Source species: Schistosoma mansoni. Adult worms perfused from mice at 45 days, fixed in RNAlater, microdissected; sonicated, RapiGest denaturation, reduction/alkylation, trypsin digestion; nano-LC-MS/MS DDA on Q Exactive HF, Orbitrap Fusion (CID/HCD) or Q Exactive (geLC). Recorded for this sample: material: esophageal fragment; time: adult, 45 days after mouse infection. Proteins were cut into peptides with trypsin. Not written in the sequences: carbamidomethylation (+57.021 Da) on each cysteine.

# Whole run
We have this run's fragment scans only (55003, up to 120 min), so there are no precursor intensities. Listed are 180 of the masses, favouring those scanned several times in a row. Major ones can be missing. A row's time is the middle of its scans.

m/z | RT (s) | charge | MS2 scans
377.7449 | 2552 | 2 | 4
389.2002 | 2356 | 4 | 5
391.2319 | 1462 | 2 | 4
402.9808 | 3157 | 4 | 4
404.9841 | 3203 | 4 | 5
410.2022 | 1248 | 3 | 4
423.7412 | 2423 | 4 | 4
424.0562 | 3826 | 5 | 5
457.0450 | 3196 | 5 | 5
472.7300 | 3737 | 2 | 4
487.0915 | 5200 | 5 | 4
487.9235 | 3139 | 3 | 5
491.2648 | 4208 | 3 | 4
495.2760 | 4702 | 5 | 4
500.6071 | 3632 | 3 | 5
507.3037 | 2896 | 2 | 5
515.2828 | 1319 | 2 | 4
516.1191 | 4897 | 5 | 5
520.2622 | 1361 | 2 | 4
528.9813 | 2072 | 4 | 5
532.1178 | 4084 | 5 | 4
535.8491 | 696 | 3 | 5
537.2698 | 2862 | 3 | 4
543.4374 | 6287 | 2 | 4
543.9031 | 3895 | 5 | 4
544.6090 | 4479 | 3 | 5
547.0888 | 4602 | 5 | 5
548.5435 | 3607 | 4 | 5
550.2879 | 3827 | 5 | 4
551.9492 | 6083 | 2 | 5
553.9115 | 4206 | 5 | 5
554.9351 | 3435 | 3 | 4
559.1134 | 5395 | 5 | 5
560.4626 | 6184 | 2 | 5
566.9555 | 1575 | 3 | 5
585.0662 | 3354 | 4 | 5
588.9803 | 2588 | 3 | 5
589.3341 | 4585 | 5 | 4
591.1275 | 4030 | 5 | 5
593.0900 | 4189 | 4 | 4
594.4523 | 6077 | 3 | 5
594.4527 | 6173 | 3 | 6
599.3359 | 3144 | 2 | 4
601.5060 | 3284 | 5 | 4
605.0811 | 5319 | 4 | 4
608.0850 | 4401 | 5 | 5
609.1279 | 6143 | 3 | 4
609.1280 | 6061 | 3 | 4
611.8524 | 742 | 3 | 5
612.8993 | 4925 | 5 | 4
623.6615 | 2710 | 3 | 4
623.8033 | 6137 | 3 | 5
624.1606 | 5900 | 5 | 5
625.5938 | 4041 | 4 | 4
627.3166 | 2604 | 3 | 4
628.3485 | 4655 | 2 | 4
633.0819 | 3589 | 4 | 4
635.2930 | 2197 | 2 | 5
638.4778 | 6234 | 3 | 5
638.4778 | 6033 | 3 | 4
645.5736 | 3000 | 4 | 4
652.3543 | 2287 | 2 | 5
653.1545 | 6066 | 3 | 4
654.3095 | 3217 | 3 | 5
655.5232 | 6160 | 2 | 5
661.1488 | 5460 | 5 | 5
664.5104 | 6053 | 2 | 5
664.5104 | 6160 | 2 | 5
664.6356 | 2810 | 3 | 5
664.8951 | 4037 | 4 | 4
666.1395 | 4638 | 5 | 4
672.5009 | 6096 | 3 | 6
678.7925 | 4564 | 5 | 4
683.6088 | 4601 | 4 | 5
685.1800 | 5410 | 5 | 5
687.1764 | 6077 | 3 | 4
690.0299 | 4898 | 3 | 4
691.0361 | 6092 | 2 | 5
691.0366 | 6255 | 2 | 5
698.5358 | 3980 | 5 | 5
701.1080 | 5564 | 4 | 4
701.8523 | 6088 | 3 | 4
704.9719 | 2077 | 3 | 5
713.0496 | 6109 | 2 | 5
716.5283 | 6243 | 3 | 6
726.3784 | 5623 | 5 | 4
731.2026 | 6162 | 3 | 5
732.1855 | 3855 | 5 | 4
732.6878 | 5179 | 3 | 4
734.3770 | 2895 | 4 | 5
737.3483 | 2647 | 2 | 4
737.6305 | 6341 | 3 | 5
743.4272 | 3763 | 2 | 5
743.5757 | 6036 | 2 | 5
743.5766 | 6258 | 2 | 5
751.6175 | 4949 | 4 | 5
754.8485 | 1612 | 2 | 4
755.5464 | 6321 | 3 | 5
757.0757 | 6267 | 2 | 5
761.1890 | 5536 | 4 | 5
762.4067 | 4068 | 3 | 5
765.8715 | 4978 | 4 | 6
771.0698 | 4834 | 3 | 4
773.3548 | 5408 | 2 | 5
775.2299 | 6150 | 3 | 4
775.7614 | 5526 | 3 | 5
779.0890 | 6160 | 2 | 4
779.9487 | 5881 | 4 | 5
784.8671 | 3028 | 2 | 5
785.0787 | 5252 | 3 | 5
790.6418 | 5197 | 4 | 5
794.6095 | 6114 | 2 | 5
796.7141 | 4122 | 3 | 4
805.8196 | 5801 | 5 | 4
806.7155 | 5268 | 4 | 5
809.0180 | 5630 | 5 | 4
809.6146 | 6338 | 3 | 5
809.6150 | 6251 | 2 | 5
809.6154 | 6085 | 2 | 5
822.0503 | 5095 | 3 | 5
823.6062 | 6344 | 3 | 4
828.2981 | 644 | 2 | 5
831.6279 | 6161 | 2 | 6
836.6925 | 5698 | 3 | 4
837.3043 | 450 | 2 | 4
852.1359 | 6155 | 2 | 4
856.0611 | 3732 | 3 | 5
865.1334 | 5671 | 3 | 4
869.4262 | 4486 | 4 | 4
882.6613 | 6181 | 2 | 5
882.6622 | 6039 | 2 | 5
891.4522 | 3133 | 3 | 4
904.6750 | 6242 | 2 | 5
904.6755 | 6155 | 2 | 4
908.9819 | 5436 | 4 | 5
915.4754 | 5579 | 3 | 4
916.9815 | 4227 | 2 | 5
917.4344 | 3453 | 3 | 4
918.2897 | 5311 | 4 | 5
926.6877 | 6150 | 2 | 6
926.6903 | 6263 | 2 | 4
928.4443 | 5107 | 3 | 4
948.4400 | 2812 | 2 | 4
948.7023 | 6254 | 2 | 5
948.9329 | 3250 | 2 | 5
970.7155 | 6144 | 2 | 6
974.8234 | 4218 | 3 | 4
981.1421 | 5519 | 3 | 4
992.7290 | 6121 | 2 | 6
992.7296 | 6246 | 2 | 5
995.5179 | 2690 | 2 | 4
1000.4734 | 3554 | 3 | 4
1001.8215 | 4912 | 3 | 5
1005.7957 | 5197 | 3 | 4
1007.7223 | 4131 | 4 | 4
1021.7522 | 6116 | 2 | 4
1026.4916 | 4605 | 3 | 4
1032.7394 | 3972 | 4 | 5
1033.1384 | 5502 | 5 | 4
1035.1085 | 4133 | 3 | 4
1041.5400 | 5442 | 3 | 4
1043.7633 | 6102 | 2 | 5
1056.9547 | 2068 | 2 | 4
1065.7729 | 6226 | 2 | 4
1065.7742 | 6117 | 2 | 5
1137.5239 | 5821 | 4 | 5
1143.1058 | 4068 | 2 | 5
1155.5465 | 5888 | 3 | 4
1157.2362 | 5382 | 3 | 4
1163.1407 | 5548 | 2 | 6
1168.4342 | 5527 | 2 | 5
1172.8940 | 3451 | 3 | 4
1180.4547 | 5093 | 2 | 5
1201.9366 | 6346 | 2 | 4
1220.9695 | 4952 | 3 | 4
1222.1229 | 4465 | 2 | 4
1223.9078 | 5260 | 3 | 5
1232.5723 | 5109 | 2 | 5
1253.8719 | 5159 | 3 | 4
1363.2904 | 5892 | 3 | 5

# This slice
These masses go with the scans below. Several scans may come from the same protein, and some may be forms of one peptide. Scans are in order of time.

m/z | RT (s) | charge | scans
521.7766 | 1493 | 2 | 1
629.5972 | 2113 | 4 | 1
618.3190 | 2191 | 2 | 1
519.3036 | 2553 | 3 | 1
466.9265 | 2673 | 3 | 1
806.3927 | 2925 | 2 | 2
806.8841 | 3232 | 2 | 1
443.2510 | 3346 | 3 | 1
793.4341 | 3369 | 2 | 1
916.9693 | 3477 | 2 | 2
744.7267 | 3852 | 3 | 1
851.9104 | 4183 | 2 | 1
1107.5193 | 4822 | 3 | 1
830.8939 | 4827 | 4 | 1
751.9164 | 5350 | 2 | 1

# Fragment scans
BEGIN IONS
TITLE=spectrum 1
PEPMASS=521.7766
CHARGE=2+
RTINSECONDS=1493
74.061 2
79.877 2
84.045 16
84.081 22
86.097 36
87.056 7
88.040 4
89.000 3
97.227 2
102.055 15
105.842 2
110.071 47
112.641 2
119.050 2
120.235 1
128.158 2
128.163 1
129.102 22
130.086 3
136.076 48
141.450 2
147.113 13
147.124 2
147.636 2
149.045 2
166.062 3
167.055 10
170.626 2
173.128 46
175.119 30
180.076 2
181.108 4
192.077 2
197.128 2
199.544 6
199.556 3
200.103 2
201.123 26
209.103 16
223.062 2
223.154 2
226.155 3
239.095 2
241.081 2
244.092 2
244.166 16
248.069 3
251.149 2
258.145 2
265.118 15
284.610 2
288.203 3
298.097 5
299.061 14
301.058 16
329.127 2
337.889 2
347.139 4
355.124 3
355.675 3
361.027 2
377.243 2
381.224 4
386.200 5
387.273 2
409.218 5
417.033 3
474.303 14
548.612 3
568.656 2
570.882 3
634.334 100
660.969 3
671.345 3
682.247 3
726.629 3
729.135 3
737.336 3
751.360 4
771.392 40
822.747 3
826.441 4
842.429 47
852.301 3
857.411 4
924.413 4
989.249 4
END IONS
Leading candidate: SLAHCSVIR
Reliability: 99%
Peaks accounted for:
- imm(L/I), 86.097
- imm(H), 110.071
- a2, 173.128
- y1, 175.119
- int. AH-CO, 181.108
- b2, 201.123
- int. AH, 209.103
- a3, 244.166
- int. CS, 248.069
- y2, 288.203
- int. HC, 298.097
- int. CSV-H2O, 329.127
- int. CSV, 347.139
- a4, 381.224
- y6^2, 386.200
- y3, 387.273
- b4, 409.218
- y4, 474.303
- y5, 634.334
- b7-H2O, 737.336
- y6, 771.392
- y7, 842.429

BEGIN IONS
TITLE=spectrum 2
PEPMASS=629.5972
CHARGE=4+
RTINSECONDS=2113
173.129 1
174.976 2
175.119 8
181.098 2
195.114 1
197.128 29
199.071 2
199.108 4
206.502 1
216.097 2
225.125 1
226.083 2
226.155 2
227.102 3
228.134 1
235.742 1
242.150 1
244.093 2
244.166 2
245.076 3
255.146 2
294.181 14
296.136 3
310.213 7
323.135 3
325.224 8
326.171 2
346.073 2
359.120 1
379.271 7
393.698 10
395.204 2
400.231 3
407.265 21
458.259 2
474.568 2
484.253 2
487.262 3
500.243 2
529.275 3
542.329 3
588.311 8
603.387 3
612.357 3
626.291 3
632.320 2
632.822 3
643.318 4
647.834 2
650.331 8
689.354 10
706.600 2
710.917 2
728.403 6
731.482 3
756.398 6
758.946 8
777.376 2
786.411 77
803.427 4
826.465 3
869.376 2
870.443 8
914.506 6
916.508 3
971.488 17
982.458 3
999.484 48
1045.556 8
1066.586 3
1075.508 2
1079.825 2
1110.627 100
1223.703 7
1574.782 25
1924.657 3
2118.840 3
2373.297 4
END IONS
Leading candidate: KRDENLNEPPVIPVKPTTGSAPR
Reliability: 99%
Peaks accounted for:
- y1, 175.119
- int. PT-H2O, 181.098
- int. PP, 195.114
- int. PV, 197.128
- int. PT, 199.108
- int. GSA, 216.097
- int. EN-H2O, 226.083
- int. KP, 226.155
- int. EP, 227.102
- int. NL, 228.134
- int. EN, 244.093
- int. DE, 245.076
- y2-NH3, 255.146
- int. PPV, 294.181
- int. PVI, 310.213
- int. PVK, 325.224
- int. DEN, 359.120
- b3, 400.231
- int. PPVI, 407.265
- y5, 487.262
- b8^2, 500.243
- b4, 529.275
- y6, 588.311
- int. PPVIPV, 603.387
- y12^2, 612.357
- b5-NH3, 626.291
- b5, 643.318
- y7, 689.354
- a6, 728.403
- b6, 756.398
- y15^2, 758.946
- y8, 786.411
- b7, 870.443
- y9, 914.506
- a8, 971.488
- b8-NH3, 982.458
- b8, 999.484
- y11, 1110.627
- y12, 1223.703

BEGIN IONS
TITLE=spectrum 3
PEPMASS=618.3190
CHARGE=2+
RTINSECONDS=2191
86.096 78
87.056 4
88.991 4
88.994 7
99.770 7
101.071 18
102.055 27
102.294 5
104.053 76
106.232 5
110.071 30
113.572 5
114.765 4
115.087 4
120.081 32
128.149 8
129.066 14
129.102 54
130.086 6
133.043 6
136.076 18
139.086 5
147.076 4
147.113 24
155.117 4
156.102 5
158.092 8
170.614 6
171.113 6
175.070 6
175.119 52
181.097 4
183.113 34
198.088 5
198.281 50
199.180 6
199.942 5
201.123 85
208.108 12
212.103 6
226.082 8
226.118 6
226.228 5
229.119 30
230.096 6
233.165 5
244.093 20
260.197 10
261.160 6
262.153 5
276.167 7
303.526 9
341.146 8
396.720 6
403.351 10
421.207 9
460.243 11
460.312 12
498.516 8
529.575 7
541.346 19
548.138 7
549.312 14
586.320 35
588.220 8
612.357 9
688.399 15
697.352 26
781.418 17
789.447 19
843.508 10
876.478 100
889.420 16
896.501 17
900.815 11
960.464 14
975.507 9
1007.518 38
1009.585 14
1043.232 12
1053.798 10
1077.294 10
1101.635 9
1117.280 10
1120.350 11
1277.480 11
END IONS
Leading candidate: EVMSTNNSLIK
Reliability: 99%
Peaks accounted for:
- imm(L/I), 86.096
- imm(N), 87.056
- a1, 102.055
- imm(M), 104.053
- y1-H2O, 129.102
- y1-NH3, 130.086
- y1, 147.113
- a2, 201.123
- b2, 229.119
- y2, 260.197
- y4, 460.312
- y6, 688.399
- y7, 789.447
- y8, 876.478
- y9, 1007.518

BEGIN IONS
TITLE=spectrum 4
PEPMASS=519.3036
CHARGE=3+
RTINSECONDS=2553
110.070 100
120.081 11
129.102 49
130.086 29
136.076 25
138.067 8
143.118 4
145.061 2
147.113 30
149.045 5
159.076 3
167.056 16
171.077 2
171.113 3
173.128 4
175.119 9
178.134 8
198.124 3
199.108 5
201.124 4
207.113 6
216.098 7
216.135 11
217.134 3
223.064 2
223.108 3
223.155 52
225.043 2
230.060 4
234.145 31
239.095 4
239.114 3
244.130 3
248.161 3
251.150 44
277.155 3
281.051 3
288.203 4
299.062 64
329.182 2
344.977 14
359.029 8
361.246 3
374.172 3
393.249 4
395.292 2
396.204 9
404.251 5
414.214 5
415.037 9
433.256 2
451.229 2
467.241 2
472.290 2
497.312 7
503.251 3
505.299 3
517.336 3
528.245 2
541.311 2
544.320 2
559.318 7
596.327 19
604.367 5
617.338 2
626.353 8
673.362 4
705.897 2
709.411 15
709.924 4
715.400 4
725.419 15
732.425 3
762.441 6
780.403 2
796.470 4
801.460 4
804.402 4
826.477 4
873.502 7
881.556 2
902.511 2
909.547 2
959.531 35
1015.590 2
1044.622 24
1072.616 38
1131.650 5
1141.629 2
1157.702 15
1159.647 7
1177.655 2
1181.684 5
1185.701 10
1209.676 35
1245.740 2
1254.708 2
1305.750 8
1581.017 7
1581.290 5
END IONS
Leading candidate: HLYIRPTGLTGLSK
Reliability: 99%
Peaks accounted for:
- imm(H), 110.070
- y1-H2O, 129.102
- y1-NH3, 130.086
- imm(Y), 136.076
- int. GL-CO, 143.118
- y1, 147.113
- int. TG, 159.076
- int. GL, 171.113
- int. LS-CO, 173.128
- int. PT, 199.108
- int. LS, 201.124
- y2-H2O, 216.135
- a2, 223.155
- y2, 234.145
- b2, 251.150
- int. LY, 277.155
- int. GLTG, 329.182
- b3-H2O, 396.204
- y4, 404.251
- b3, 414.214
- int. YIR, 433.256
- y5, 505.299
- y13^2, 709.924
- b6-H2O, 762.441
- y9, 873.502
- a11, 1181.684
- b11, 1209.676
- y12, 1305.750

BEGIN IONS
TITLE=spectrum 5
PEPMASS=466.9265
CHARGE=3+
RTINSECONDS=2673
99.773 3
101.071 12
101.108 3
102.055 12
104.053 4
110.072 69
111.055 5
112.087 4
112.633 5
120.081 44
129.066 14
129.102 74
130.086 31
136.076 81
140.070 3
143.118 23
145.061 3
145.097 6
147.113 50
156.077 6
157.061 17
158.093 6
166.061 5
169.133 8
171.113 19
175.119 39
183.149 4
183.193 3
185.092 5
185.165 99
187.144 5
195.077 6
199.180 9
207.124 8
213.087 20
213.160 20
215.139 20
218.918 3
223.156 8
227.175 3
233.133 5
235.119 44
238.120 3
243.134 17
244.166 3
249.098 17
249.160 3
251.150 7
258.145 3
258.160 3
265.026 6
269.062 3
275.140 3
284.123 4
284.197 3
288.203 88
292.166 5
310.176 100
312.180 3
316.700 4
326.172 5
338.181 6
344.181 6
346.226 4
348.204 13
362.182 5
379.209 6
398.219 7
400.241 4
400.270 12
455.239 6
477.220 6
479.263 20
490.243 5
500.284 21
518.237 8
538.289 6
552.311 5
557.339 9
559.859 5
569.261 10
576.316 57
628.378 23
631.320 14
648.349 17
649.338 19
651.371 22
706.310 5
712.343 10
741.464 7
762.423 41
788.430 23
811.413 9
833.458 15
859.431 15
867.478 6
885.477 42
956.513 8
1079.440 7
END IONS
Leading candidate: VLETAPHILDYK
Reliability: 99%
Peaks accounted for:
- imm(K), 101.108
- imm(E), 102.055
- imm(H), 110.072
- y1-H2O, 129.102
- y1-NH3, 130.086
- imm(Y), 136.076
- y1, 147.113
- a2, 185.165
- b2, 213.160
- y2-H2O, 292.166
- y2, 310.176
- int. LET-H2O, 326.172
- int. LET, 344.181
- int. PHI, 348.204
- int. HILD, 479.263
- y4, 538.289
- int. PHILD, 576.316
- y5, 651.371
- y6, 788.430
- y7-H2O, 867.478
- y7, 885.477
- y8, 956.513
Likely interfering peptide: QHLFYETHVCTIYR (4+), giving y1 175.119, y2 338.181, b3 379.209, y4 552.311, y5 712.343, y6 811.413

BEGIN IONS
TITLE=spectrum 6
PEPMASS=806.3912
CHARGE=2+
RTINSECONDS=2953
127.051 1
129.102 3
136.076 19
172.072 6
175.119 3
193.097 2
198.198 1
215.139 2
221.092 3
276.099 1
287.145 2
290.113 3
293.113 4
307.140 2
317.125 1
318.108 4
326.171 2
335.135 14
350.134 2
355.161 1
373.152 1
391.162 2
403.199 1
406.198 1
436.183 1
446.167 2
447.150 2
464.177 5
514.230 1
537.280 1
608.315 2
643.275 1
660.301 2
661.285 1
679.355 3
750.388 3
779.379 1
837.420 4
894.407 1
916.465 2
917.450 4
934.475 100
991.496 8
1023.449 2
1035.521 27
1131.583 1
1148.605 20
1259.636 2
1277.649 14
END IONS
Leading candidate: NGYELTPSAAANFTR
Reliability: 99%
Peaks accounted for:
- imm(Y), 136.076
- b2, 172.072
- y1, 175.119
- int. GY-CO, 193.097
- int. LT, 215.139
- int. GY, 221.092
- int. YE, 293.113
- a3, 307.140
- b3-H2O, 317.125
- b3-NH3, 318.108
- b3, 335.135
- int. GYE, 350.134
- int. YEL, 406.198
- a4, 436.183
- b4-H2O, 446.167
- b4-NH3, 447.150
- b4, 464.177
- y4, 537.280
- y5, 608.315
- b6-H2O, 660.301
- b6-NH3, 661.285
- y6, 679.355
- y7, 750.388
- y8, 837.420
- y9-H2O, 916.465
- y9-NH3, 917.450
- y9, 934.475
- y10, 1035.521
- y11-NH3, 1131.583
- y11, 1148.605
- y12-H2O, 1259.636
- y12, 1277.649

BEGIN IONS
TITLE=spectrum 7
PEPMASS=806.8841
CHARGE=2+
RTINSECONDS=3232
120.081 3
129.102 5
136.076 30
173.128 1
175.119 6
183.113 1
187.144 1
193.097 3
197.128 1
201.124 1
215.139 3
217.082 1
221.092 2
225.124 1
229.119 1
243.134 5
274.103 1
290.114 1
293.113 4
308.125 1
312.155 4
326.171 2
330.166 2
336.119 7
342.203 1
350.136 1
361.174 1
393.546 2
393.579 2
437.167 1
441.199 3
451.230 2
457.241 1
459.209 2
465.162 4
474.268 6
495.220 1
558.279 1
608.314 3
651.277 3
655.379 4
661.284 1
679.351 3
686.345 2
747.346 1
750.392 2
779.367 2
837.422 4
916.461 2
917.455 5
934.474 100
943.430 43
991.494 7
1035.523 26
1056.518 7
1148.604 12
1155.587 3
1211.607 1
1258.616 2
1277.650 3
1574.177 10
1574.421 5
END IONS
Relative to scan 6, the neutral mass is about 0.99 Da heavier. Recurring here: that scan's y5, y6, y7, y8, y9, y10, y11 and y12. Shifted by that mass: that scan's b3 to 336.119, b4 to 465.162.
Leading candidate: N[Deamidated]GYELTPSAAANFTR
Reliability: 98%
Peaks accounted for:
- imm(F), 120.081
- imm(Y), 136.076
- y1, 175.119
- int. LT-CO, 187.144
- int. GY-CO, 193.097
- int. LT-H2O, 197.128
- int. LT, 215.139
- int. GY, 221.092
- int. EL-H2O, 225.124
- int. EL, 243.134
- int. YE, 293.113
- a3, 308.125
- b3, 336.119
- int. GYE, 350.136
- a4, 437.167
- b4, 465.162
- y5, 608.314
- b6-H2O, 661.284
- y6, 679.351
- y7, 750.392
- y8, 837.422
- y9-H2O, 916.461
- y9-NH3, 917.455
- y9, 934.474
- y10, 1035.523
- y11, 1148.604
- y12, 1277.650

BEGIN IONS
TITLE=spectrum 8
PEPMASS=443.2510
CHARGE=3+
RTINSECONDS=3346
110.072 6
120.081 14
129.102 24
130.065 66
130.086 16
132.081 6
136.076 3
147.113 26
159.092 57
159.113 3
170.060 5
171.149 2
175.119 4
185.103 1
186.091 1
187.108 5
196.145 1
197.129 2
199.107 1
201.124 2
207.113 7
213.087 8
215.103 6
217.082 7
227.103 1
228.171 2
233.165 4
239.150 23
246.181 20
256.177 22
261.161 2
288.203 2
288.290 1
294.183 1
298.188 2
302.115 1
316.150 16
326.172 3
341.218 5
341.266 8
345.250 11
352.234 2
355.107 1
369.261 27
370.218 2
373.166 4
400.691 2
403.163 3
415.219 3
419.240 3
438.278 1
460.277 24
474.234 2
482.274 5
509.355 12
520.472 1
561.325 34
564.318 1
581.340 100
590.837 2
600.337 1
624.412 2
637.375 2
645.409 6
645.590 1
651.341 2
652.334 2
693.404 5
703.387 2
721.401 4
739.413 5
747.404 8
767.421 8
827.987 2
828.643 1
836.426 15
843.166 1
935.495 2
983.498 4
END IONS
Leading candidate: VRLPDWTDVVK
Reliability: 99%
Peaks accounted for:
- b2-NH3^2, 120.081
- y1-H2O, 129.102
- y1-NH3, 130.086
- y1, 147.113
- imm(W), 159.092
- int. DV-CO, 187.108
- int. PD, 213.087
- int. DV, 215.103
- int. TD, 217.082
- y2-H2O, 228.171
- b2-NH3, 239.150
- y2, 246.181
- b2, 256.177
- int. DW, 302.115
- int. TDV, 316.150
- int. LPD, 326.172
- a3, 341.266
- y3, 345.250
- b3-NH3, 352.234
- b3, 369.261
- int. DWT, 403.163
- int. TDVV, 415.219
- y4, 460.277
- int. RLPD, 482.274
- y5, 561.325
- b5-NH3, 564.318
- b5, 581.340
- y6, 747.404
- b6, 767.421
- b8, 983.498

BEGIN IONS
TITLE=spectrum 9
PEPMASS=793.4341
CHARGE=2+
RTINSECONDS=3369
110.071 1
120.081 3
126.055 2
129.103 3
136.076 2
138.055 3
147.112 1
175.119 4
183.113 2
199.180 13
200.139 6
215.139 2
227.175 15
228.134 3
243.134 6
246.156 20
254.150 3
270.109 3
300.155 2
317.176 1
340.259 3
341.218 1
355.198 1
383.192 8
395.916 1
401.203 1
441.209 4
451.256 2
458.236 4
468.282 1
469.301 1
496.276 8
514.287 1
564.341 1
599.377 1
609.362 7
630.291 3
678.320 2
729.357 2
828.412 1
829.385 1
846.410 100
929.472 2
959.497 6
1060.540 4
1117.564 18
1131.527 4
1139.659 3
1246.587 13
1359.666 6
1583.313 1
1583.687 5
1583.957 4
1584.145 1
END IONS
Leading candidate: LILEGTIPAGYPDAR
Reliability: 99%
Peaks accounted for:
- imm(Y), 136.076
- y1, 175.119
- a2, 199.180
- int. TI, 215.139
- b2, 227.175
- int. LE, 243.134
- y2, 246.156
- int. LEG, 300.155
- b3, 340.259
- int. LEGT, 401.203
- y4-NH3, 441.209
- y4, 458.236
- b4, 469.301
- b6-H2O, 609.362
- y6, 678.320
- y8-NH3, 829.385
- y8, 846.410
- y9, 959.497
- y10, 1060.540
- y11, 1117.564

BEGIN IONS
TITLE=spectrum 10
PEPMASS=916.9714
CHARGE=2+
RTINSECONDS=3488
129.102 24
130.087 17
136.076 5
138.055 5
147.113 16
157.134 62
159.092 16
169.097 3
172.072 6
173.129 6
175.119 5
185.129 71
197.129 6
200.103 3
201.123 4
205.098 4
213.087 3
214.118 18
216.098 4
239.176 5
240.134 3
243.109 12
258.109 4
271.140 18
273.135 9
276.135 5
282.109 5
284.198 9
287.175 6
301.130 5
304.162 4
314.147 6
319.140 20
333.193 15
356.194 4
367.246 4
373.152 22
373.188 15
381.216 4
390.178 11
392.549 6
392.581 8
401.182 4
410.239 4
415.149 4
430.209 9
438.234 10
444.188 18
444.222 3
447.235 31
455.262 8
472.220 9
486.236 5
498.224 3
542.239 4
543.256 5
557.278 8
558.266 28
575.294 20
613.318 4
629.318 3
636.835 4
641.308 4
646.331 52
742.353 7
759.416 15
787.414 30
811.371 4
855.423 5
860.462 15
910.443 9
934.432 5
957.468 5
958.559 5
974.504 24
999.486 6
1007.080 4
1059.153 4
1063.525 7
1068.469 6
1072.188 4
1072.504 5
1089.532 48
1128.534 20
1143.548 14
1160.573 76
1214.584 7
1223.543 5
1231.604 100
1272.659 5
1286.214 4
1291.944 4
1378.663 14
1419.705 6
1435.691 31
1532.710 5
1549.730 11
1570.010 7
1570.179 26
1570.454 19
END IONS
Leading candidate: AIVNGFAADNTLAQNWK
Reliability: 99%
Peaks accounted for:
- y1-H2O, 129.102
- y1-NH3, 130.087
- y1, 147.113
- a2, 157.134
- imm(W), 159.092
- int. NG, 172.072
- b2, 185.129
- int. AQ, 200.103
- int. GF, 205.098
- int. VN, 214.118
- int. NT, 216.098
- int. QN, 243.109
- int. AAD, 258.109
- int. VNG, 271.140
- int. NW-CO, 273.135
- int. GFA, 276.135
- b3, 284.198
- int. NW, 301.130
- int. AQN, 314.147
- int. NGF, 319.140
- y2, 333.193
- b4-NH3, 381.216
- int. NGFA, 390.178
- y3-NH3, 430.209
- b5-NH3, 438.234
- y3, 447.235
- b5, 455.262
- y4-NH3, 558.266
- y4, 575.294
- y5, 646.331
- y6, 759.416
- y7, 860.462
- y8, 974.504
- y9-NH3, 1072.504
- y9, 1089.532
- y10-NH3, 1143.548
- y10, 1160.573
- y11-NH3, 1214.584
- y11, 1231.604
- y12, 1378.663
- y13, 1435.691
- y14-NH3, 1532.710
- y14, 1549.730
Likely interfering peptide: AYHEQLSVAEITNACFEPANQMVK (3+), giving b6 742.353, y7 787.414, b9 999.486, y9 1063.525, b10 1128.534

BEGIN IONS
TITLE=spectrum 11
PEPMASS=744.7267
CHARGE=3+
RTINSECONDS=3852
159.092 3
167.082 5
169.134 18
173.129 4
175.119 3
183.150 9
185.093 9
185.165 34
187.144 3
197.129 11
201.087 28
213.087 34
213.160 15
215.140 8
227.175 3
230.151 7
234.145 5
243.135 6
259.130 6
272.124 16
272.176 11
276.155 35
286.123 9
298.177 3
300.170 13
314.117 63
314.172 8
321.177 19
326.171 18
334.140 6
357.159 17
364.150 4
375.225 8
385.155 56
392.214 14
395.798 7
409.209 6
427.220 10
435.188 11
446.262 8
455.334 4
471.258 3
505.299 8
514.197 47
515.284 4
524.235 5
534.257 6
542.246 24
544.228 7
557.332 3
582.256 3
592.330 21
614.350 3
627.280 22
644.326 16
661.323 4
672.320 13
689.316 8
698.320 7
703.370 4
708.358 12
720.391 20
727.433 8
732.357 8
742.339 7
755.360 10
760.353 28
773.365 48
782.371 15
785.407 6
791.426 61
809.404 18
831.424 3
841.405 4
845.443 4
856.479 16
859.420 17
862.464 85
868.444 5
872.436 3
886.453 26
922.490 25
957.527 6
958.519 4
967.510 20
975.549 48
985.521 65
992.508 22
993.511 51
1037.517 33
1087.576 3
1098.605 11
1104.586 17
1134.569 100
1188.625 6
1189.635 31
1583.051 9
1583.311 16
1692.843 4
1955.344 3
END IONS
Leading candidate: IVTKDGIEELPDLTDFAVKE
Reliability: 99%
Peaks accounted for:
- a2, 185.165
- b2, 213.160
- y2-NH3, 259.130
- y2, 276.155
- int. LPD, 326.171
- int. DFA, 334.140
- int. TDF, 364.150
- y3, 375.225
- int. PDLT, 427.220
- int. TDFA, 435.188
- y4, 446.262
- int. PDLTD, 542.246
- b5, 557.332
- b6, 614.350
- int. PDLTDF, 689.316
- y6, 708.358
- b7, 727.433
- y7, 809.404
- b8, 856.479
- y8, 922.490
- a9, 957.527
- b9-H2O, 967.510
- b9, 985.521
- y9, 1037.517
- b10, 1098.605
- y10, 1134.569
Likely interfering peptide: LWPVPISLTCSSK (2+), giving y2 234.145, b2 300.170, y3 321.177, y5 582.256, y7 782.371, y9 992.508, y11 1188.625

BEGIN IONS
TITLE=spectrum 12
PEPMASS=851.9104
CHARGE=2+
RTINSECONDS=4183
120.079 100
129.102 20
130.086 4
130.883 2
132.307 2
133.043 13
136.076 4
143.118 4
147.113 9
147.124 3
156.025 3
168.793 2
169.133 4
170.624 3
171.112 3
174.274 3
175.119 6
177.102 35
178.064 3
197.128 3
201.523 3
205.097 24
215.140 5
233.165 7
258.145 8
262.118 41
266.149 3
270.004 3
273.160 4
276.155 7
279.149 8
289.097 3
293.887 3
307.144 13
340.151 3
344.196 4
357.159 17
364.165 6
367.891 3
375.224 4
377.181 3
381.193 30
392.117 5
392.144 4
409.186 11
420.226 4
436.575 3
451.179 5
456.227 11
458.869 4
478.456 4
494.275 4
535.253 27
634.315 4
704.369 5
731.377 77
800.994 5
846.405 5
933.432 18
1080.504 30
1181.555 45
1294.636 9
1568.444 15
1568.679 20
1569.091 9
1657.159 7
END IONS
Leading candidate: GFGFITFSDPVCVEK
Reliability: 99%
Peaks accounted for:
- imm(F), 120.079
- y1-H2O, 129.102
- y1-NH3, 130.086
- imm(C(cam)), 133.043
- y1, 147.113
- int. PV-CO, 169.133
- a2, 177.102
- int. PV, 197.128
- b2, 205.097
- int. IT, 215.140
- y2-H2O, 258.145
- b3, 262.118
- y2, 276.155
- int. PVC, 357.159
- y3, 375.224
- a4, 381.193
- b4, 409.186
- int. TFSD, 451.179
- int. PVCV, 456.227
- y4, 535.253
- y5, 634.315
- y6, 731.377
- y7, 846.405
- y8, 933.432
- y9, 1080.504
- y10, 1181.555
- y11, 1294.636

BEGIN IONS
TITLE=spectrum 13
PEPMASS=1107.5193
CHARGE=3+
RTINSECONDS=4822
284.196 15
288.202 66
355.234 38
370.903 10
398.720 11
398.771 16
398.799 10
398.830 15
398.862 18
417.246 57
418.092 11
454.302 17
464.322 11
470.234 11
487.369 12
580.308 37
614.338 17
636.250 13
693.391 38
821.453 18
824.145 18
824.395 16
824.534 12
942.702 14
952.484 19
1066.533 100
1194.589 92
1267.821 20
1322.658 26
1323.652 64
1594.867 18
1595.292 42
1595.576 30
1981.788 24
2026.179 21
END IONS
Leading candidate: VLAAVCGESGDTSQFSEFIQQNMQLYEIR
Reliability: 90%
Peaks accounted for:
- b3, 284.196
- y2, 288.202
- b4, 355.234
- y3, 417.246
- b5, 454.302
- y4, 580.308
- b6, 614.338
- y5, 693.391
- y6, 821.453
- y7, 952.484
- y8, 1066.533
- y9, 1194.589
- y10, 1322.658

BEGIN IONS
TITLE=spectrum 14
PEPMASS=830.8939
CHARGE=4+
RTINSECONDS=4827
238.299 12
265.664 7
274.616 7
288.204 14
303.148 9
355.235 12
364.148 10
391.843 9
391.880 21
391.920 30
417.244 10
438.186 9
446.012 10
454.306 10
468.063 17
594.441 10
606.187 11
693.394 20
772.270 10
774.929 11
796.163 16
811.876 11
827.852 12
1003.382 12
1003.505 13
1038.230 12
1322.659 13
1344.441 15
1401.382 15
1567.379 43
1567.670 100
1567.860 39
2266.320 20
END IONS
The same neutral mass as scan 13, at another charge and at about the same time. Recurring here: that scan's b4, b5, y2, y3, y5 and y10.
Leading candidate: VLAAVCGESGDTSQFSEFIQQNMQLYEIR
Reliability: 60%
Peaks accounted for:
- y2, 288.204
- b4, 355.235
- y3, 417.244
- b5, 454.306
- y5, 693.394
- y10, 1322.659

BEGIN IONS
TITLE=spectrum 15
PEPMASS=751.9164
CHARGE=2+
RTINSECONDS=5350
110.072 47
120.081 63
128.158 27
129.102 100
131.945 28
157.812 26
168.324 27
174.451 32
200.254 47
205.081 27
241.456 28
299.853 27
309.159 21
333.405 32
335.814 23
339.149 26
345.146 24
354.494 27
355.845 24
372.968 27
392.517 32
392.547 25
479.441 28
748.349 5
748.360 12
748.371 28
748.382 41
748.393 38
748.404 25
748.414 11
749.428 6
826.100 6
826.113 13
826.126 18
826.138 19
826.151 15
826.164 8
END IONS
Leading candidate: unknown

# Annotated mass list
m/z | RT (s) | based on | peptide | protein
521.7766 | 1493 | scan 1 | SLAHCSVIR | Small ribosomal subunit protein eS19 (G4VR71)
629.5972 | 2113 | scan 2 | KRDENLNEPPVIPVKPTTGSAPR | RNA-directed DNA polymerase (Q6IFU0)
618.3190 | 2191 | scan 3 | EVMSTNNSLIK | Rna-binding protein musashi-related (A0A3Q0KQN1)
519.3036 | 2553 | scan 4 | HLYIRPTGLTGLSK | Small ribosomal subunit protein eS19 (G4VR71)
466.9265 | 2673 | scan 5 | VLETAPHILDYK | Rna-binding protein musashi-related (A0A3Q0KQN1)
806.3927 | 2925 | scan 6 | NGYELTPSAAANFTR | Proteasome subunit beta (A0A3Q0KHT5)
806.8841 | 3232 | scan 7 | N[Deamidated]GYELTPSAAANFTR | Proteasome subunit beta (A0A3Q0KHT5)
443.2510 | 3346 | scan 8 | VRLPDWTDVVK | Small ribosomal subunit protein eS19 (G4VR71)
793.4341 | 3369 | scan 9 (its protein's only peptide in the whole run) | LILEGTIPAGYPDAR | MAM domain-containing protein (A0A5K4F892) (rests on one peptide)
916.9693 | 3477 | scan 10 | AIVNGFAADNTLAQNWK | RNA-directed DNA polymerase (Q6IFU0)
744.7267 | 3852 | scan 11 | IVTKDGIEELPDLTDFAVKE | Proteasome subunit beta (A0A3Q0KHT5)
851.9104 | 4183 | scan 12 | GFGFITFSDPVCVEK | Rna-binding protein musashi-related (A0A3Q0KQN1)
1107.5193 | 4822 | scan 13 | VLAAVCGESGDTSQFSEFIQQNMQLYEIR | Proteasome subunit beta (A0A3Q0KHT5)
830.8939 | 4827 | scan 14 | VLAAVCGESGDTSQFSEFIQQNMQLYEIR (uncertain) | Proteasome subunit beta (A0A3Q0KHT5), if the peptide is right
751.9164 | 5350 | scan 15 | no label | -

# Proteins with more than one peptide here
- Scans 1, 4 and 8: 3 peptides of Small ribosomal subunit protein eS19 (G4VR71). These scans cover residues 28-38, 63-76 and 92-100 of its 142 residues.
- Scans 2 and 10: 2 peptides of RNA-directed DNA polymerase (Q6IFU0). These scans cover residues 7-29 and 75-91 of its 1382 residues.
- Scans 3, 5 and 12: 3 peptides of Rna-binding protein musashi-related (A0A3Q0KQN1). These scans cover residues 120-146 and 248-258 of its 346 residues.
- Scans 6, 7, 11 and 13: 3 peptides of Proteasome subunit beta (A0A3Q0KHT5). These scans cover residues 34-77 and 174-193 of its 193 residues. Scan 14 may belong here too.